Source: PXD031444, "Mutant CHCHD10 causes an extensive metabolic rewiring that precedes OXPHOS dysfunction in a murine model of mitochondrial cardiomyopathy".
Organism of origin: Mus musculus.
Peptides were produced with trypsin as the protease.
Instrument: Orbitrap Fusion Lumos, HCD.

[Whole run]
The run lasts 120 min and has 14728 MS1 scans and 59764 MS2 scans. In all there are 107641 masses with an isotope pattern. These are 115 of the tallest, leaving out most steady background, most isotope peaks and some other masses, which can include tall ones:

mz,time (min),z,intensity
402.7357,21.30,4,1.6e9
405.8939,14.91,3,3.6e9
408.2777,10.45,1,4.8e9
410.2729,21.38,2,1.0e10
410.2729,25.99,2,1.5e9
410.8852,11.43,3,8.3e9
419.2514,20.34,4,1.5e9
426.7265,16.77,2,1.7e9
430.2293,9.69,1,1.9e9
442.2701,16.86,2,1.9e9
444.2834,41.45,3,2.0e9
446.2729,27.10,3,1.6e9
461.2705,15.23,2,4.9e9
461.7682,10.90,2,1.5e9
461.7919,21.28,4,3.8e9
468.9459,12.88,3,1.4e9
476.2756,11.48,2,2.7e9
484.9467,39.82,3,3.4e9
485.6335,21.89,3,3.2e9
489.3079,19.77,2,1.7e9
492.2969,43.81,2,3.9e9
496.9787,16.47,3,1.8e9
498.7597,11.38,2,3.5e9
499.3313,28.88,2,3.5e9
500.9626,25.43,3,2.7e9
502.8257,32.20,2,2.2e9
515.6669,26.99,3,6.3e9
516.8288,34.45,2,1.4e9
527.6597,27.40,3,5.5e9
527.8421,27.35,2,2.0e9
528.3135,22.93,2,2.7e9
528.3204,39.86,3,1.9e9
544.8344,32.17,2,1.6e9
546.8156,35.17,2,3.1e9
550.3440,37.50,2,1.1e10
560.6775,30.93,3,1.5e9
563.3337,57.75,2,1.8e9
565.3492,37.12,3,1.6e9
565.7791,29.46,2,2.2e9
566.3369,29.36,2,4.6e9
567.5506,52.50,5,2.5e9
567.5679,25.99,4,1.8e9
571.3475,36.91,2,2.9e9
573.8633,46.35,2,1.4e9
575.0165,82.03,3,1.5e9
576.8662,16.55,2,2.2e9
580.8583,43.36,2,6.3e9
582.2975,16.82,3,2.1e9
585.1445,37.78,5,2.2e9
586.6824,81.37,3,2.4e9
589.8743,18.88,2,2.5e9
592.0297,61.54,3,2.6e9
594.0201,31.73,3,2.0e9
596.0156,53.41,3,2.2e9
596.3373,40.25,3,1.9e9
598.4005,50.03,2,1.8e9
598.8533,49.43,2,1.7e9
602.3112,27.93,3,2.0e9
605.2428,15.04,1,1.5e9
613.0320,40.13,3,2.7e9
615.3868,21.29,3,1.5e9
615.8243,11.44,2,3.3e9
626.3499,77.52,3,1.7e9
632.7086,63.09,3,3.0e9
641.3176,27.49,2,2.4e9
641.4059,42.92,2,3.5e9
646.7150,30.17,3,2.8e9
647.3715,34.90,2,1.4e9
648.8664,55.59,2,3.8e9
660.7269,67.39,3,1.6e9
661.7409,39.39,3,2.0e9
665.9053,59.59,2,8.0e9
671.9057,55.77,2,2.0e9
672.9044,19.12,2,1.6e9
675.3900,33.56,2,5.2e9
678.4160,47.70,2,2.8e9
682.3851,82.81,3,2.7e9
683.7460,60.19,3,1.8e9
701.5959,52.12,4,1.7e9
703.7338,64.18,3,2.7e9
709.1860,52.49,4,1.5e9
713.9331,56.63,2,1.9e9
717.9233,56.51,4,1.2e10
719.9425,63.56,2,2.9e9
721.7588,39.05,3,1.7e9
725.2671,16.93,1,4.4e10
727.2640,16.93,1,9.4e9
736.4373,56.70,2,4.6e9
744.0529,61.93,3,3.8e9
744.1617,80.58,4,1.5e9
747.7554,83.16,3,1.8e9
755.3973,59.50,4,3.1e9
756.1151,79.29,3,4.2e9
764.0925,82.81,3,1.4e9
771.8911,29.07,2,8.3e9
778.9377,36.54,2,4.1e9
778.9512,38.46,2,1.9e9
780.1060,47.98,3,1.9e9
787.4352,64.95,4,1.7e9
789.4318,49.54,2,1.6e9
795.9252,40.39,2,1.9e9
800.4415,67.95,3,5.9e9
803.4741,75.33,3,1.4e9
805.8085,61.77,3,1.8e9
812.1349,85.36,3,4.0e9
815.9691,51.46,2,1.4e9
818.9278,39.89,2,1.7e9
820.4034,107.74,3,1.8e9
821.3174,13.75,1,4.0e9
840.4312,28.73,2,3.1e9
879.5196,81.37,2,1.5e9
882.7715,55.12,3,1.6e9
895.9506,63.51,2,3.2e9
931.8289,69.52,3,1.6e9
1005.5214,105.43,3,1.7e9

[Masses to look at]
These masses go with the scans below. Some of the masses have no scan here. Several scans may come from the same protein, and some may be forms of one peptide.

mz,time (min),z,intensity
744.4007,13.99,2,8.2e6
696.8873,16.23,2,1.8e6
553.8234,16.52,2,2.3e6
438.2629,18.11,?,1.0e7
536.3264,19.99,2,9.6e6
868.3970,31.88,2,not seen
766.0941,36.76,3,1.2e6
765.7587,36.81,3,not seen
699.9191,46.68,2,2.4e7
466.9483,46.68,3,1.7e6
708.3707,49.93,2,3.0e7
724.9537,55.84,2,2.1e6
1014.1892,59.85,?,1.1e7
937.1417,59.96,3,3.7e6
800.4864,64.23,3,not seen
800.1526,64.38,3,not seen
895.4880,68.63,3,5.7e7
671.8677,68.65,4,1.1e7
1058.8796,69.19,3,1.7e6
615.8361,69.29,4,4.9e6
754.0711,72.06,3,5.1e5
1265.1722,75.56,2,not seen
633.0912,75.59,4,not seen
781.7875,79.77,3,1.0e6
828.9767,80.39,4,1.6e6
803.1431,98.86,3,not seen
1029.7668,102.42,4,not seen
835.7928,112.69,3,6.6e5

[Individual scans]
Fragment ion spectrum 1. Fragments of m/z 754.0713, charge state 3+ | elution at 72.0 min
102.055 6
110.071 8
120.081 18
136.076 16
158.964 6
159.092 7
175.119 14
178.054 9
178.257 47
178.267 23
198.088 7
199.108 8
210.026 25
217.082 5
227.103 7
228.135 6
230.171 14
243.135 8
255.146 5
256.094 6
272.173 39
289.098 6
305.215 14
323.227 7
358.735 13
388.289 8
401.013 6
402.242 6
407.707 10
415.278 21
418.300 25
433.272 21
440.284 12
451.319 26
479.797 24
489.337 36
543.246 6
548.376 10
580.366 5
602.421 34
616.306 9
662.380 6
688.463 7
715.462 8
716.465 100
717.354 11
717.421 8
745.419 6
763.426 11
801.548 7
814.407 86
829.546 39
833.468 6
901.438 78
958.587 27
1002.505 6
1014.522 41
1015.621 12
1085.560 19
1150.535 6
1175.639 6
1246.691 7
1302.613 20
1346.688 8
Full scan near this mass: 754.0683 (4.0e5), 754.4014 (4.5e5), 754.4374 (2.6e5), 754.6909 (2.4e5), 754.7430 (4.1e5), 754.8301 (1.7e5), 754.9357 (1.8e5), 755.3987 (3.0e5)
Annotation: y1 175.119, y2 272.173, y5 616.306, y6 717.354, y7 814.407, y7(2+) 407.707, y8 901.438, y9 1014.522, y10 1085.560, y12 1302.613, b1 418.300, b2 489.337, b3 602.421, b4 716.465, b5 829.546, b6 958.587, b7 1015.621, b8 1175.639, b9 1246.691, y2-17 255.146, PT internal 199.108, EP internal 227.103, LN internal 228.135, LE internal 243.135, GC[Carbamidomethyl]A internal 289.098, E immonium 102.055, tag ion 305.215
What it could be:
#1 [TMTpro]-IALNLEGC[Carbamidomethyl]ALSPTSQEPR (firm, 99%)

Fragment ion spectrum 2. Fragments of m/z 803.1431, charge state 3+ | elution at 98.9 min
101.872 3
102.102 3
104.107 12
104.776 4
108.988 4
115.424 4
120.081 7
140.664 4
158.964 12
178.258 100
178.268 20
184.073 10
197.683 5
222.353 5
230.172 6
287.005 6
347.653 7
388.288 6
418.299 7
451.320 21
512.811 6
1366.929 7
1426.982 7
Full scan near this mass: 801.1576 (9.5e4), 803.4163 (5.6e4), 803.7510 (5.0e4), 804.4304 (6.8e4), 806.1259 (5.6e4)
Annotation: nothing assigned
What it could be: no peptide assigned

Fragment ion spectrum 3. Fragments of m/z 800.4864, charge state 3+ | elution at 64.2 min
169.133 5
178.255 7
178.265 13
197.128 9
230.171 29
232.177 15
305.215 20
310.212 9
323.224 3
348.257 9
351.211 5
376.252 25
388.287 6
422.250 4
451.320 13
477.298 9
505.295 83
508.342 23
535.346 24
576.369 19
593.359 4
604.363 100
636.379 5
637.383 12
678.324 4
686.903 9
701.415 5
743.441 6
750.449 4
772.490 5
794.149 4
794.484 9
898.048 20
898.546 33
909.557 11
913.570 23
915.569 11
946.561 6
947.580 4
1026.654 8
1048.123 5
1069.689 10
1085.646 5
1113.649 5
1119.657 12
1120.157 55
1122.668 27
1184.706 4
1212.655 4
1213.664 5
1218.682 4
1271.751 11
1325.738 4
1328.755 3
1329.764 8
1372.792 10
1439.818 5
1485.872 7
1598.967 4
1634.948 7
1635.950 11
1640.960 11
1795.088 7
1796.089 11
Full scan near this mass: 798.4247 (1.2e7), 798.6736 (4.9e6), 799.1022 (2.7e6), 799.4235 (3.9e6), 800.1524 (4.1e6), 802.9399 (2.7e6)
Annotation: y1 451.320, y2 508.342, y3 637.383, y4 1069.689, y4(2+) 535.346, y5 1184.706, y6 1271.751, y6(2+) 636.379, y7 1372.792, y7(2+) 686.903, y8 1485.872, y8(2+) 743.441, y9 1598.967, y11 1795.088, y11(2+) 898.048, y12(2+) 947.580, b1 376.252, b2 505.295, b3 604.363, b4 701.415, b6 913.570, b7 1026.654, b10 1329.764, a1 348.257, a2 477.298, a3 576.369, p-18(3+) 794.149, p-17(3+) 794.484, VP-28 internal 169.133, VP internal 197.128, PVL internal 310.212, tag ion 305.215, y11(2+) iso1 898.546, y11 iso1 1796.089
What it could be:
#1 [TMTpro]-AEVPVLLTSDK[TMTpro]EGK[TMTpro] selected as M+1 (firm, 99%)

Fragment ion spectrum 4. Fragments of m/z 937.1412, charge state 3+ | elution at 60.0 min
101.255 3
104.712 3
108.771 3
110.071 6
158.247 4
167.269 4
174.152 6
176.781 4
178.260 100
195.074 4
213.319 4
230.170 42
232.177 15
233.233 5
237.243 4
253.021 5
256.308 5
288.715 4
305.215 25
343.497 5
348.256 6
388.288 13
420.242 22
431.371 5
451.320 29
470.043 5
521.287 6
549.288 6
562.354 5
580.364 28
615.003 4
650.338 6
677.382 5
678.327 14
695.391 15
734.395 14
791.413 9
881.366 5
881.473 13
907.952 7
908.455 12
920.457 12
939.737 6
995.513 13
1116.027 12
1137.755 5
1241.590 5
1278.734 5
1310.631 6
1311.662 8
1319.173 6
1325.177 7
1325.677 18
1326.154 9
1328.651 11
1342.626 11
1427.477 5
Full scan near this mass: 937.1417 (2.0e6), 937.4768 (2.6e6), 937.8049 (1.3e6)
Annotation: y1 451.320, y2 580.364, y3 695.391, y4 881.473, y5 995.513, y7 1241.590, y8 1342.626, b1 420.242, b2 549.288, b3 678.327, b4 791.413, b5 920.457, b7(2+) 734.395, b10(2+) 907.952, y2-18 562.354, y3-18 677.382, a2 521.287, a3 650.338, tag ion 305.215, b10(2+) iso1 908.455
What it could be:
#1 [TMTpro]-DEELEK[TMTpro]DTMDNWDEK[TMTpro] (firm, 99%)

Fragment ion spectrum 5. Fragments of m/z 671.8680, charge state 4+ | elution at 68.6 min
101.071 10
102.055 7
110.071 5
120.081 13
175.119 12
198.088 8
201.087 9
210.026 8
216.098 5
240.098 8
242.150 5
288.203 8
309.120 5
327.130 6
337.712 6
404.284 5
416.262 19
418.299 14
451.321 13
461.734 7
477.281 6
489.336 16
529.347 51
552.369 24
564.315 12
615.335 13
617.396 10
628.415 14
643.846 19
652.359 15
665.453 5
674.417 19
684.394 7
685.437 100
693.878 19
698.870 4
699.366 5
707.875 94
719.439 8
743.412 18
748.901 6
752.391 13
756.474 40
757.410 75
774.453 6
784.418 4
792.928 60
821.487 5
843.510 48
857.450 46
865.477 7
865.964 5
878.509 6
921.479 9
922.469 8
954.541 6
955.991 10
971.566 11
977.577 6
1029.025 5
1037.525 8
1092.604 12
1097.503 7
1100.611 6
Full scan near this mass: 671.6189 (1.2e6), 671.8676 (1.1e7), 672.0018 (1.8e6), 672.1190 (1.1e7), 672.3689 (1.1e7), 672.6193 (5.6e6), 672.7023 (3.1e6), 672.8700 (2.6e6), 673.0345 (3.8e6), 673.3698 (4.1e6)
Annotation: y1 175.119, y2 288.203, y3 416.262, y4 529.347, y5 628.415, y6 685.437, y7 756.474, y8 843.510, y9 971.566, y10 1100.611, b1 418.299, b2 489.336, b3 617.396, b4 674.417, b5 821.487, b6 878.509, b7 977.577, b8 1092.604, b9(2+) 615.335, b10(2+) 643.846, b11(2+) 707.875, b12(2+) 757.410, b13(2+) 792.928, b14(2+) 857.450, b15(2+) 921.479, b18(2+) 1029.025, y9-17 954.541, y9-18(2+) 477.281, b11-18(2+) 698.870, b11-17(2+) 699.366, b12-17(2+) 748.901, b13-17(2+) 784.418, b16-18(2+) 955.991, QS-18 internal 198.088, AE internal 201.087, QS internal 216.098, LQ internal 242.150, Q immonium 101.071, E immonium 102.055, H immonium 110.071, F immonium 120.081
What it could be:
#1 [TMTpro]-LAQGFGVDHGQVAEQSAGVLQLR (firm, 99%)

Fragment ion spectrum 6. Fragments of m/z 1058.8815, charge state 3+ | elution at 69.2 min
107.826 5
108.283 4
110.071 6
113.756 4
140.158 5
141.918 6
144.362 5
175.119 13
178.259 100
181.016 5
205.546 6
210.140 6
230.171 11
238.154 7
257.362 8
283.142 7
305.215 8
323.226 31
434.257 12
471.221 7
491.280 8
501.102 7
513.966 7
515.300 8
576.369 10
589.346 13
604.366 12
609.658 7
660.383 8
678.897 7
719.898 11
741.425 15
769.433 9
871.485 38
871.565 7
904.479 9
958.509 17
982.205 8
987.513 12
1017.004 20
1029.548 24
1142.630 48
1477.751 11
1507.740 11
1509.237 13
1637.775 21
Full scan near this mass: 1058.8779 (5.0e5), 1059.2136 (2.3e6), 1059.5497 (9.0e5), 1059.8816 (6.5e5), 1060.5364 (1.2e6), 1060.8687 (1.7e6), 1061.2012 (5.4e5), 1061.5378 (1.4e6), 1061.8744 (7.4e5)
Annotation: nothing assigned
What it could be: unidentified

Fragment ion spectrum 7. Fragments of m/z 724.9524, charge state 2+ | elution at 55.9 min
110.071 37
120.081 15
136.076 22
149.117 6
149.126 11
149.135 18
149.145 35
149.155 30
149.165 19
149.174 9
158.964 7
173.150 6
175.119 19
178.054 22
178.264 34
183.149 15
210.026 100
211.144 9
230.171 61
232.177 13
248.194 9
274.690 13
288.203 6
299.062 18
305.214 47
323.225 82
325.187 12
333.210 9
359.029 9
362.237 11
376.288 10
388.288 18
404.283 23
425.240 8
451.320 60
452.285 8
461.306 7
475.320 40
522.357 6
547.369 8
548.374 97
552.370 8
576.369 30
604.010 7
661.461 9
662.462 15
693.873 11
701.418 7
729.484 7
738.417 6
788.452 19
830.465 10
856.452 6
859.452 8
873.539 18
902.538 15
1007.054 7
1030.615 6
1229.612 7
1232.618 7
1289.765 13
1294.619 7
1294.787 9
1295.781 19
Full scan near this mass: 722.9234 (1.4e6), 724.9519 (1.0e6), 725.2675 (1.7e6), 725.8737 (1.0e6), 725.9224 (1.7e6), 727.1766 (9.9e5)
Annotation: y1 451.320, y2 548.374, y3 661.461, y5 873.539, b1 362.237, b2 475.320, b3 576.369, b5 788.452, tag ion 305.214
What it could be:
#1 [TMTpro]-GLTPDLPK[TMTpro] (firm, 98%)

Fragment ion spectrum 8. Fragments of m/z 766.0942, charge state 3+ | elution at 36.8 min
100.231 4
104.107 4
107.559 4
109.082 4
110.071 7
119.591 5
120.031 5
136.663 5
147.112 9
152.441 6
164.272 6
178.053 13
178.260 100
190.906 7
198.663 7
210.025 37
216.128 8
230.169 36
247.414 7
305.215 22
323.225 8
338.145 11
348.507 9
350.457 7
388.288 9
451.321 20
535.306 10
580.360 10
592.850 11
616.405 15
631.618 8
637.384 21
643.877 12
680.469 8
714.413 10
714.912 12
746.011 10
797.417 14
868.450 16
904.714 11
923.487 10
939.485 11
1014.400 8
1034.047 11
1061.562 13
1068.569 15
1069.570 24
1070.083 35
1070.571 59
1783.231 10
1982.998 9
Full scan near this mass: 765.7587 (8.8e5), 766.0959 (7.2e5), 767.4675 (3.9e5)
Annotation: y1 451.321, y2 580.360, y3 637.384, y4 797.417, y5 868.450, y6 939.485, b5(2+) 592.850, b8(2+) 714.413, tag ion 305.215, b8(2+) iso1 714.912
What it could be:
#1 [TMTpro]-GFNK[TMTpro]ETAAAC[Carbamidomethyl]GEK[TMTpro] selected as M+1 (firm, 99%)

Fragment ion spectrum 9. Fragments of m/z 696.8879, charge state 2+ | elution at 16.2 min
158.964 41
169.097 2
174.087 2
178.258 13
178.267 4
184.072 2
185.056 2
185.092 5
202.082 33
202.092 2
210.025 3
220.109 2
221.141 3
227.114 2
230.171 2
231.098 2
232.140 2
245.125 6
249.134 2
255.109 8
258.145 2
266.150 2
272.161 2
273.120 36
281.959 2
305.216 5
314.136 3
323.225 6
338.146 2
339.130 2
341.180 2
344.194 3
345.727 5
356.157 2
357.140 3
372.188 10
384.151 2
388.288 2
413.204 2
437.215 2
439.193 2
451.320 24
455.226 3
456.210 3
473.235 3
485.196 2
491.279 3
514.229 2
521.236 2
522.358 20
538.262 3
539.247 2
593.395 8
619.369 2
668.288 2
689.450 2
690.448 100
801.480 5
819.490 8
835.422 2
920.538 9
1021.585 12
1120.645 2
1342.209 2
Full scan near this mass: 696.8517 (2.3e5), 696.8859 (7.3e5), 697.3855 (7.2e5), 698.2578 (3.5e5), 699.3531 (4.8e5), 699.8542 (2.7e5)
Annotation: y1 451.320, y2 522.358, y3 593.395, y4 690.448, y5 819.490, y6 920.538, y7 1021.585, y8 1120.645, b2 202.082, b3 273.120, b4 372.188, b5 473.235, y5-18 801.480, b2-18 184.072, b2-17 185.056, b3-18 255.109, b5-18 455.226, b5-17 456.210, a2 174.087, a3 245.125, a4 344.194, PA internal 169.097, TE internal 231.098, SAV internal 258.145, AVT internal 272.161, tag ion 305.216
What it could be:
#1 NSAVTTEPAAK[TMTpro] (firm, 99%)

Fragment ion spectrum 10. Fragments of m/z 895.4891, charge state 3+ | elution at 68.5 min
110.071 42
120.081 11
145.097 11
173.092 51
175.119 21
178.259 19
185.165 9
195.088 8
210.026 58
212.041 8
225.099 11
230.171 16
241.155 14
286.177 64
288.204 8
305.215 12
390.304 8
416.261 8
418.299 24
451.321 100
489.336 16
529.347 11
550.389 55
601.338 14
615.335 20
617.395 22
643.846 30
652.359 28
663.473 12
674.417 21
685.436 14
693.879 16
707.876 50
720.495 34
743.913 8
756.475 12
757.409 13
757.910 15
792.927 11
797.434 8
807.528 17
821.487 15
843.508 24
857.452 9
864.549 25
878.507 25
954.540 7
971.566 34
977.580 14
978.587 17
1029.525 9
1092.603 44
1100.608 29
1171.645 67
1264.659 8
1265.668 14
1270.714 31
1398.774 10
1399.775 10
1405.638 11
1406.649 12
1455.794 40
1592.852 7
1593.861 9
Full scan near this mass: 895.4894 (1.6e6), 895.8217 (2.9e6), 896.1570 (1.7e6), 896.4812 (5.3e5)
The same neutral mass as scan 5, in a different charge state and at about the same time. Shared peaks include scan 5's y2, y3, y4, y6, y7, y8, y9 and y10.
Annotation: y1 175.119, y2 288.204, y3 416.261, y4 529.347, y6 685.436, y7 756.475, y8 843.508, y9 971.566, y10 1100.608, y11 1171.645, y12 1270.714, y13 1398.774, y14 1455.794, y15 1592.852, b1 418.299, b2 489.336, b3 617.395, b4 674.417, b5 821.487, b6 878.507, b7 977.580, b8 1092.603, b9(2+) 615.335, b10(2+) 643.846, b11(2+) 707.876, b12(2+) 757.409, b13(2+) 792.927, b14(2+) 857.452, y9-17 954.540, a1 390.304, HG internal 195.088, H immonium 110.071, F immonium 120.081, tag ion 305.215, b12(2+) iso1 757.910, y13 iso1 1399.775, y15 iso1 1593.861
What it could be:
#1 [TMTpro]-LAQGFGVDHGQVAEQSAGVLQLR (firm, 99%)

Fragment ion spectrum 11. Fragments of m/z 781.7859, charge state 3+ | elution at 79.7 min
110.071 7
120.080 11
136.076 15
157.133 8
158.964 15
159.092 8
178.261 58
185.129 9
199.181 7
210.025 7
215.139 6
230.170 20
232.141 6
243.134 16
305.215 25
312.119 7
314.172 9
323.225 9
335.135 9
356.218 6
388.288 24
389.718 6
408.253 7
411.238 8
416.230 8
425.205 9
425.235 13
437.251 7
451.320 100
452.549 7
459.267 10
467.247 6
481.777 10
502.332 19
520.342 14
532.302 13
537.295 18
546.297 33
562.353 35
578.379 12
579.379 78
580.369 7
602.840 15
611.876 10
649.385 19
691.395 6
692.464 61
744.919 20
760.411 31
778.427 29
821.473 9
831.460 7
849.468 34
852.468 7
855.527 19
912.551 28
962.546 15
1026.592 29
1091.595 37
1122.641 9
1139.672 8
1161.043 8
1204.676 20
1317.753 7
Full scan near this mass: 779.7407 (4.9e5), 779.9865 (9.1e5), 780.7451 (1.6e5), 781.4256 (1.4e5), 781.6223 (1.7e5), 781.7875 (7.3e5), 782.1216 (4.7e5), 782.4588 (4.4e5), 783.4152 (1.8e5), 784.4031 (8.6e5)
Annotation: y1 451.320, y2 579.379, y3 692.464, y4 855.527, y5 912.551, y6 1026.592, y7 1139.672, y9(2+) 691.395, b2 520.342, b3 649.385, b4 778.427, b4(2+) 389.718, b5 849.468, b5(2+) 425.235, b6 962.546, b6(2+) 481.777, b7 1091.595, b7(2+) 546.297, b8 1204.676, b8(2+) 602.840, b9 1317.753, b11(2+) 744.919, y2-17 562.353, y7-17 1122.641, b2-18 502.332, b4-18 760.411, b5-18 831.460, b5-18(2+) 416.230, b7-18(2+) 537.295, a5 821.473, AL-28 internal 157.133, AL internal 185.129, LE-28 internal 215.139, LE internal 243.134, EAL internal 314.172, NGY internal 335.135, LEL internal 356.218, Y immonium 136.076, tag ion 305.215
What it could be:
#1 SK[TMTpro]EEALELINGYIQK[TMTpro] (firm, 99%)

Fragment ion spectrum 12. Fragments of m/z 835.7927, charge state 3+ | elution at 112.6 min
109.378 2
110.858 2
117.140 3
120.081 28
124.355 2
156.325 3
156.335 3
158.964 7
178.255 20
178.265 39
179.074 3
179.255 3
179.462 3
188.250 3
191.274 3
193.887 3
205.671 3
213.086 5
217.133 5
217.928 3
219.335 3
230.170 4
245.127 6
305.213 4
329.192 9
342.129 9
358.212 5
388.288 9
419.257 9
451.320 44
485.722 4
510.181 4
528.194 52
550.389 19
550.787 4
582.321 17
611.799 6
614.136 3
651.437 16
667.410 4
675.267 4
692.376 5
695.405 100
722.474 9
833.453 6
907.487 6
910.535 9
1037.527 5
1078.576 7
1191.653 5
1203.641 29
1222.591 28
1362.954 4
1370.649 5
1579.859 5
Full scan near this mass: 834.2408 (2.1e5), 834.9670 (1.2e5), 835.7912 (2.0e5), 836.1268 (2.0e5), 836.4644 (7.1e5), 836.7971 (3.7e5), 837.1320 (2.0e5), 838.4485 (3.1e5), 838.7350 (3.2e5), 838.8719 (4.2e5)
Annotation: y1 451.320, y2 550.389, y3 651.437, y4 722.474, y6 910.535, b1 419.257, b2 582.321, b3 695.405, b5 907.487, b8 1222.591, a3 667.410, PD internal 213.086, PDE internal 342.129, PDEAD internal 528.194, PDEADF internal 675.267, F immonium 120.081, tag ion 305.213
What it could be:
#1 [TMTpro]-NYIPDEADFLLGMATVK[TMTpro] (firm, 99%)

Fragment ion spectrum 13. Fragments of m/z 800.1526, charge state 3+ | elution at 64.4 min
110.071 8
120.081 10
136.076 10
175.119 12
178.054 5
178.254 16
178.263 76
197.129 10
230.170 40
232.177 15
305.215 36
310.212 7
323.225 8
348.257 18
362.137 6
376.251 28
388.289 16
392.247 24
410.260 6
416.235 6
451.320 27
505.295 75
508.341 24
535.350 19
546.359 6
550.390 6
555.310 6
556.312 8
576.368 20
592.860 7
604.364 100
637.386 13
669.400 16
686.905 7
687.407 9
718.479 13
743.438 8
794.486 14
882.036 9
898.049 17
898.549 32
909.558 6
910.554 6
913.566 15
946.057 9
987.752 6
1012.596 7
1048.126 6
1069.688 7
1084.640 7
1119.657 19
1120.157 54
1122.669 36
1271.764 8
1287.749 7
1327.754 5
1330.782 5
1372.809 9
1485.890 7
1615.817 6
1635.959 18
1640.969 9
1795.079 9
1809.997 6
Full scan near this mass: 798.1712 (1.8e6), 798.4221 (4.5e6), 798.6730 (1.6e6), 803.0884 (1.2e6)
Annotation: y1 451.320, y2 508.341, y3 637.386, y4 1069.688, y4(2+) 535.350, y5(2+) 592.860, y6 1271.764, y7 1372.809, y7(2+) 686.905, y8 1485.890, y8(2+) 743.438, y11 1795.079, y11(2+) 898.049, b1 376.251, b2 505.295, b3 604.364, b6 913.566, b12(2+) 946.057, a1 348.257, a3 576.368, p-17(3+) 794.486, VP internal 197.129, PVL internal 310.212, tag ion 305.215, y7(2+) iso1 687.407, y11(2+) iso1 898.549
What it could be:
#1 [TMTpro]-AEVPVLLTSDK[TMTpro]EGK[TMTpro] (firm, 99%)

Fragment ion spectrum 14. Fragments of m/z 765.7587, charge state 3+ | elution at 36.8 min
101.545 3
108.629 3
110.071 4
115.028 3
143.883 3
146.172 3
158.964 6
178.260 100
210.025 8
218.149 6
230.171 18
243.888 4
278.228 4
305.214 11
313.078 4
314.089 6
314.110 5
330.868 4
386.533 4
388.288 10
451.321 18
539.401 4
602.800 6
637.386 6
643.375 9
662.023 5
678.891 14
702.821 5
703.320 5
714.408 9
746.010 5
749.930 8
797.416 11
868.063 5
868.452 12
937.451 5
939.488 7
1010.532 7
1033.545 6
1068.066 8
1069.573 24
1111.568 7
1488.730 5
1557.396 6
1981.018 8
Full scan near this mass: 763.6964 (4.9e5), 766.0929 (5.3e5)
Annotation: y1 451.321, y3 637.386, y4 797.416, y5 868.452, y6 939.488, y7 1010.532, y8 1111.568, b6(2+) 643.375, b7(2+) 678.891, b8(2+) 714.408, b9(2+) 749.930, tag ion 305.214
What it could be:
#1 [TMTpro]-GFNK[TMTpro]ETAAAC[Carbamidomethyl]GEK[TMTpro] (firm, 99%)

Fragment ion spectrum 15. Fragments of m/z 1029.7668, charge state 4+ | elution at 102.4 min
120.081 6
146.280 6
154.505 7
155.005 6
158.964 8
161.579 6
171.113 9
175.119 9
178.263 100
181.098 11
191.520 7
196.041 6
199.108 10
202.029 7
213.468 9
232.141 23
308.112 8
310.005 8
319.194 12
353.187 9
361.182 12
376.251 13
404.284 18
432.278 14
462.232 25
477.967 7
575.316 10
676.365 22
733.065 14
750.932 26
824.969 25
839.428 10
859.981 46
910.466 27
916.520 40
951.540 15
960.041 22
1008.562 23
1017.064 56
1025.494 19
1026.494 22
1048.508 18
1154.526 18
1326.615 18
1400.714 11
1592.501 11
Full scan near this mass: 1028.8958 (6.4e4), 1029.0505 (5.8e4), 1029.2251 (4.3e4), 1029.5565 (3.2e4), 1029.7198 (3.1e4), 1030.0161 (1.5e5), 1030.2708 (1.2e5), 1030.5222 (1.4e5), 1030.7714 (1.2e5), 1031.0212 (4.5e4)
Annotation: y1 175.119, y2 232.141, y3 361.182, y3(2+) 181.098, y4 462.232, y5 575.316, y6 676.365, y7 839.428, y8 910.466, y9 1025.494, y10 1154.526, y12 1326.615, b1 376.251, b11(2+) 750.932, b13(2+) 859.981, b14(2+) 916.520, b15(2+) 960.041, b16(2+) 1017.064, b15-17(2+) 951.540, b16-17(2+) 1008.562, PT-28 internal 171.113, PT internal 199.108, F immonium 120.081, y9 iso1 1026.494
What it could be:
#1 [TMTpro]-AMASINERPIIFALSNPTAQAEC[Carbamidomethyl]TAEDAYTLTEGR (firm, 99%)

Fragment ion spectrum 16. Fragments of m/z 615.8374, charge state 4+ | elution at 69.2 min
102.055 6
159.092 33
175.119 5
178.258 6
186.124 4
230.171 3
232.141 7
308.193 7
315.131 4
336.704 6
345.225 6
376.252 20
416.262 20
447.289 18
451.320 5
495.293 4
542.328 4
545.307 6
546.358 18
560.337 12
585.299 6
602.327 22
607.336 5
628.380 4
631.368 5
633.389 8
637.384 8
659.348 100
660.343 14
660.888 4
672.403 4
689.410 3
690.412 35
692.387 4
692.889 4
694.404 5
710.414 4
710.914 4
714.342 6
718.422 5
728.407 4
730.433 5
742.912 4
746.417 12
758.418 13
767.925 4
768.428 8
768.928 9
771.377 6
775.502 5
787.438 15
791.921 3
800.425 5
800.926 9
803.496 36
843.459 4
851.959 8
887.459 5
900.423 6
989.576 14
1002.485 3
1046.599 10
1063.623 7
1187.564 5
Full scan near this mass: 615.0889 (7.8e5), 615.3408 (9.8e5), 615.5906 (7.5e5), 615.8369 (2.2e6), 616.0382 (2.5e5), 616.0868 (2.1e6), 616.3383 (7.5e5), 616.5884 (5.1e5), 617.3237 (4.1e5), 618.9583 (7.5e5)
Annotation: nothing assigned
What it could be: unassigned

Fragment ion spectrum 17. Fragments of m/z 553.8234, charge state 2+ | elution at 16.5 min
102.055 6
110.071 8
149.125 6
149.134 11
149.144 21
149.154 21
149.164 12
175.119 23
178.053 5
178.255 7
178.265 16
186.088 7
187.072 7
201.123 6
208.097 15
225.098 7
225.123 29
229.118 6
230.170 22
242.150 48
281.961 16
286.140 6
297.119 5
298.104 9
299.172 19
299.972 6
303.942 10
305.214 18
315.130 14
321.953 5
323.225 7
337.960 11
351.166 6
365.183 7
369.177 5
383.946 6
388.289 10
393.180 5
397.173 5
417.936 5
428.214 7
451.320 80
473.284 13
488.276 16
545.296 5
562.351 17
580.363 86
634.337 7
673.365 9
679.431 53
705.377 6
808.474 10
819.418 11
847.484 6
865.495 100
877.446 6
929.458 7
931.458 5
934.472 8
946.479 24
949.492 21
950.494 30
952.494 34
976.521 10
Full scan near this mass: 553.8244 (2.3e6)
Annotation: y1 451.320, y2 580.363, y3 679.431, y4 808.474, y5 865.495, b2 242.150, b3 299.172, b4 428.214, y2-18 562.351, y5-18 847.484, y6-17 976.521, y6-18(2+) 488.276, b2-17 225.123, QG internal 186.088, GE internal 187.072, EV-28 internal 201.123, EV internal 229.118, GEV internal 286.140, QGE-18 internal 297.119, QGE internal 315.130, E immonium 102.055, tag ion 305.214
What it could be:
#1 LQGEVEK[TMTpro] (firm, 98%)

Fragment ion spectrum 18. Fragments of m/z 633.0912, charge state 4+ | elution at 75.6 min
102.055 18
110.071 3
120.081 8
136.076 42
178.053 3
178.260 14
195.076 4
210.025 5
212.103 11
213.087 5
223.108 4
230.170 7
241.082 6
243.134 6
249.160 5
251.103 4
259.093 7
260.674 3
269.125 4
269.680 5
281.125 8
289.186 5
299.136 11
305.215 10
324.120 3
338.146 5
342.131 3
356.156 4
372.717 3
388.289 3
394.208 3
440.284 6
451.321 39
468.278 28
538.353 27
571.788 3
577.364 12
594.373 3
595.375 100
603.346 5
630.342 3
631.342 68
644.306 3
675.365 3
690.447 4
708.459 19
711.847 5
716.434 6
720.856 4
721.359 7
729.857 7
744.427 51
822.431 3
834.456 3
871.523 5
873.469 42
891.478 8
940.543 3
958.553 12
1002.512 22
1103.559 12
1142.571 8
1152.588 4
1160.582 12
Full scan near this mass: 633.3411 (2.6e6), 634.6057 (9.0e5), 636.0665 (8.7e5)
Annotation: y1 451.321, y2 538.353, y2(2+) 269.680, y3 595.375, y4 708.459, y5 871.523, y6 958.553, b1 468.278, b2 631.342, b3 744.427, b4 873.469, b5 1002.512, b6 1103.559, b7 1160.582, y2-18(2+) 260.674, y3-18 577.364, y3-18(2+) 289.186, y4-18 690.447, y6-18 940.543, b7-18 1142.571, a1 440.284, a2 603.346, a3 716.434, PN internal 212.103, SY-28 internal 223.108, EE-18 internal 241.082, LE internal 243.134, SY internal 251.103, EE internal 259.093, GPN internal 269.125, PNS-18 internal 281.125, PNS internal 299.136, GPNS internal 356.156, E immonium 102.055, Y immonium 136.076, tag ion 305.215
What it could be:
#1 [TMTpro]-YYLEETGPNSISYLGSK[TMTpro] (firm, 99%)

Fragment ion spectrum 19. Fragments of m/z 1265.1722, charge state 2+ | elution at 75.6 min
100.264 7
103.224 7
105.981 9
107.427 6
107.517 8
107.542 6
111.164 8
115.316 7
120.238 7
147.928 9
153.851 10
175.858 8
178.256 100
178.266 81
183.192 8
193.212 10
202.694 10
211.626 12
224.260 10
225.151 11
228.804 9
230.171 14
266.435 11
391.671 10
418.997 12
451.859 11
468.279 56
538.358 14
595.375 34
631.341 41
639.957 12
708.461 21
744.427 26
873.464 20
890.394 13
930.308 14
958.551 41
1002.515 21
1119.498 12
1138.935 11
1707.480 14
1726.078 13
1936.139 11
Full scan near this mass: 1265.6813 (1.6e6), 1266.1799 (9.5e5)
The same neutral mass as scan 18, at another charge and at about the same time. The peaks in common include that scan's b2, b3, b4, b5, y2, y3, y4 and y6.
Annotation: y2 538.358, y3 595.375, y4 708.461, y6 958.551, b1 468.279, b2 631.341, b3 744.427, b4 873.464, b5 1002.515
What it could be:
#1 [TMTpro]-YYLEETGPNSISYLGSK[TMTpro] (firm, 99%)

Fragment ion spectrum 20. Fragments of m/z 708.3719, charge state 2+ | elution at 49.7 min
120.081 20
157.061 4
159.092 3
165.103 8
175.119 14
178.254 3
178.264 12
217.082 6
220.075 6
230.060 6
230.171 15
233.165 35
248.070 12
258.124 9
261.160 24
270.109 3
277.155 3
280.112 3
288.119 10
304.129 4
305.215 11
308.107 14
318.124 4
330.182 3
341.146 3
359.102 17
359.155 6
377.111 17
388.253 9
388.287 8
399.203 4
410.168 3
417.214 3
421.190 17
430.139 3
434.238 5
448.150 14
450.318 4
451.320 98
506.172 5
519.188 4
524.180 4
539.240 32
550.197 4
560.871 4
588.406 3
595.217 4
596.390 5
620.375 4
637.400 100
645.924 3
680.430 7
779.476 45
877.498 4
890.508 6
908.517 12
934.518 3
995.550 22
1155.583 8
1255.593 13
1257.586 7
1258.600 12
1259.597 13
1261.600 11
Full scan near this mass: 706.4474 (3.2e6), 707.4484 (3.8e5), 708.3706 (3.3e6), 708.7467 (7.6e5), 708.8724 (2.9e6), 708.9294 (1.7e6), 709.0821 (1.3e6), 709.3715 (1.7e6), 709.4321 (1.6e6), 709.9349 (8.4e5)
Annotation: y1 175.119, y4 539.240, b3 588.406, b6 877.498, b7 934.518, y2-17 318.124, F immonium 120.081, tag ion 305.215
What it could be:
#1 [TMTpro]-GLISSDGFC[Carbamidomethyl]R (good, 90%)

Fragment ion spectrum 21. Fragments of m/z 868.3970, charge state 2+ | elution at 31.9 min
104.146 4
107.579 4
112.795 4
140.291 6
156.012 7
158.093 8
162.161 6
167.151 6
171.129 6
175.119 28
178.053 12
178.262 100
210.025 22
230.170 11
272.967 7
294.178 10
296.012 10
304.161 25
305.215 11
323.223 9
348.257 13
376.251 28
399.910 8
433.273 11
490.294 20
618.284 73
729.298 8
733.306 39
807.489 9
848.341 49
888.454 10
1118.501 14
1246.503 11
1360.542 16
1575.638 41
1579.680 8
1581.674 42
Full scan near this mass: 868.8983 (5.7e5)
Annotation: y1 175.119, y2 304.161, y5 618.284, y6 733.306, y7 848.341, y10 1246.503, y12 1360.542, b1 376.251, b2 433.273, b3 490.294, b6 888.454, b8 1118.501, y1-17 158.093, a1 348.257, tag ion 305.215
What it could be:
#1 [TMTpro]-AGGPWDDDNAEER (firm, 99%)

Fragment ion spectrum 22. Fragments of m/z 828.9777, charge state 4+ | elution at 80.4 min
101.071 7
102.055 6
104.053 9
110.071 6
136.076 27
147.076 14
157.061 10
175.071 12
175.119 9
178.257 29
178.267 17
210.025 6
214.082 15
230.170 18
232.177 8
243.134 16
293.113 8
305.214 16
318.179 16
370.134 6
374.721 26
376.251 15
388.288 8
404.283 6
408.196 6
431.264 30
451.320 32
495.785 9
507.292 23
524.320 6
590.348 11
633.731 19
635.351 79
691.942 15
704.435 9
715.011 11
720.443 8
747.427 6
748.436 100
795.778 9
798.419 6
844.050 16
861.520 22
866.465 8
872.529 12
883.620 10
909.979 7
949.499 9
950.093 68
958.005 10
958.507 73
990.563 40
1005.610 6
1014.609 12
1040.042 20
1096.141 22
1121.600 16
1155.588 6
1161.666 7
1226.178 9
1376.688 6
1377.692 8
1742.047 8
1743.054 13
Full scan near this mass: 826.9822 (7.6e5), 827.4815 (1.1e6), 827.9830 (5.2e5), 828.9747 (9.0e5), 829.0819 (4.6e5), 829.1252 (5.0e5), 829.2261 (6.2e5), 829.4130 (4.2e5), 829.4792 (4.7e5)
Annotation: y1 451.320, y2 883.620, y4(2+) 715.011, y6(2+) 844.050, y8(2+) 950.093, y8(3+) 633.731, y9(2+) 1014.609, y10(2+) 1096.141, y11(2+) 1161.666, y12(2+) 1226.178, b1 376.251, b2 507.292, b3 635.351, b4 748.436, b5 861.520, b6 990.563, b7 1121.600, y9-18(2+) 1005.610, a4 720.443, IE internal 243.134, YE internal 293.113, Q immonium 101.071, E immonium 102.055, M immonium 104.053, Y immonium 136.076, tag ion 305.214
What it could be:
#1 [TMTpro]-AMQIIEMYEPDEELK[TMTpro]K[TMTpro]K[TMTpro] selected as M+1 (firm, 99%)

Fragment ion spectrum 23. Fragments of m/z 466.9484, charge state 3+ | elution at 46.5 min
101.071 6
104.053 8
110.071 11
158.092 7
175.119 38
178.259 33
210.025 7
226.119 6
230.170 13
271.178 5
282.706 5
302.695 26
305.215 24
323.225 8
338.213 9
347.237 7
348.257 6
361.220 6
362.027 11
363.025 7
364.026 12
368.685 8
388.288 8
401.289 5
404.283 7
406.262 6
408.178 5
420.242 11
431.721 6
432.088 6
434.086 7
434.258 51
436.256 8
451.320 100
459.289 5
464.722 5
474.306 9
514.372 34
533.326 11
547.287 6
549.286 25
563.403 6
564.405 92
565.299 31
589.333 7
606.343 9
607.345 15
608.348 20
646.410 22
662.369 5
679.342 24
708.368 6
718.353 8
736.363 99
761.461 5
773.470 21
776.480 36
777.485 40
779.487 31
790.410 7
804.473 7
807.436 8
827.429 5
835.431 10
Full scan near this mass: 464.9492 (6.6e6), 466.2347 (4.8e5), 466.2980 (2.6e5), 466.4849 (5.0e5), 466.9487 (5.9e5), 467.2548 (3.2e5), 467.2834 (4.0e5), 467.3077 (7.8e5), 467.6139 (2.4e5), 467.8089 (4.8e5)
Annotation: y1 451.320, y2 564.405, y2(2+) 282.706, b1 434.258, b2 565.299, b3 679.342, b4 736.363, b5 835.431, b2-18 547.287, b4-18 718.353, a1 406.262, a4 708.368, a5 807.436, M immonium 104.053, tag ion 305.215
What it could be:
#1 [TMTpro]-EMNGVLK[TMTpro] (firm, 99%)

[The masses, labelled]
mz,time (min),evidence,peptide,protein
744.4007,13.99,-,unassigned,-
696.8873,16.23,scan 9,NSAVTTEPAAK[TMTpro],Map4
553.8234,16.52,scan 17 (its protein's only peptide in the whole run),LQGEVEK[TMTpro],Pfdn6 (rests on one peptide)
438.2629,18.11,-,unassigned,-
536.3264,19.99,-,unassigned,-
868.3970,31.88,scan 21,[TMTpro]-AGGPWDDDNAEER,Map4
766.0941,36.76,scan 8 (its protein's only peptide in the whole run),[TMTpro]-GFNK[TMTpro]ETAAAC[Carbamidomethyl]GEK[TMTpro] selected as M+1,Tsn (rests on one peptide)
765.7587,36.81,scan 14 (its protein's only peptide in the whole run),[TMTpro]-GFNK[TMTpro]ETAAAC[Carbamidomethyl]GEK[TMTpro],Tsn (rests on one peptide)
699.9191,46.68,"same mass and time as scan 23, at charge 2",[TMTpro]-EMNGVLK[TMTpro],Mlycd
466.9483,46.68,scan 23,[TMTpro]-EMNGVLK[TMTpro],Mlycd
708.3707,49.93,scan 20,[TMTpro]-GLISSDGFC[Carbamidomethyl]R,Plcb4
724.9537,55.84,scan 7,[TMTpro]-GLTPDLPK[TMTpro],Map4
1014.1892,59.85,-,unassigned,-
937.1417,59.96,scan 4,[TMTpro]-DEELEK[TMTpro]DTMDNWDEK[TMTpro],Zc3h15
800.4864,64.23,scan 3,[TMTpro]-AEVPVLLTSDK[TMTpro]EGK[TMTpro] selected as M+1,Map4
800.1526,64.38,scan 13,[TMTpro]-AEVPVLLTSDK[TMTpro]EGK[TMTpro],Map4
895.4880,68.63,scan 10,[TMTpro]-LAQGFGVDHGQVAEQSAGVLQLR,Mlycd
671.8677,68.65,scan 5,[TMTpro]-LAQGFGVDHGQVAEQSAGVLQLR,Mlycd
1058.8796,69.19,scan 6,unassigned,-
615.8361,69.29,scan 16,unassigned,-
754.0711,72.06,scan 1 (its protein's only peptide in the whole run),[TMTpro]-IALNLEGC[Carbamidomethyl]ALSPTSQEPR,Ogfr (rests on one peptide)
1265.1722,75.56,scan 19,[TMTpro]-YYLEETGPNSISYLGSK[TMTpro],Mlycd
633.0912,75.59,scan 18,[TMTpro]-YYLEETGPNSISYLGSK[TMTpro],Mlycd
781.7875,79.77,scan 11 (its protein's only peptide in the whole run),SK[TMTpro]EEALELINGYIQK[TMTpro],Pin1 (rests on one peptide)
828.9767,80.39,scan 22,[TMTpro]-AMQIIEMYEPDEELK[TMTpro]K[TMTpro]K[TMTpro] selected as M+1,Plcb4
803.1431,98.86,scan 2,unassigned,-
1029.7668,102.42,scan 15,[TMTpro]-AMASINERPIIFALSNPTAQAEC[Carbamidomethyl]TAEDAYTLTEGR,Me2
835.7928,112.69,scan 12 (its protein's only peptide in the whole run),[TMTpro]-NYIPDEADFLLGMATVK[TMTpro],Casp8 (rests on one peptide)

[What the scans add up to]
- Scans 3, 7, 9, 13 and 21: 4 peptides of Microtubule-associated protein (Map4, A0A0G2JFH2). These scans cover residues 150-162, 413-426, 637-647 and 1076-1083 of its 1441 residues.
- Scans 5, 10, 18, 19 and 23: 3 peptides of Malonyl-CoA decarboxylase, mitochondrial (Mlycd, Q99J39). These scans cover residues 90-112, 176-182 and 455-471 of its 492 residues.
- Scans 20 and 22: 2 peptides of 1-phosphatidylinositol 4,5-bisphosphate phosphodiesterase (Plcb4, Q91UZ1). These scans cover residues 268-294 of its 1175 residues.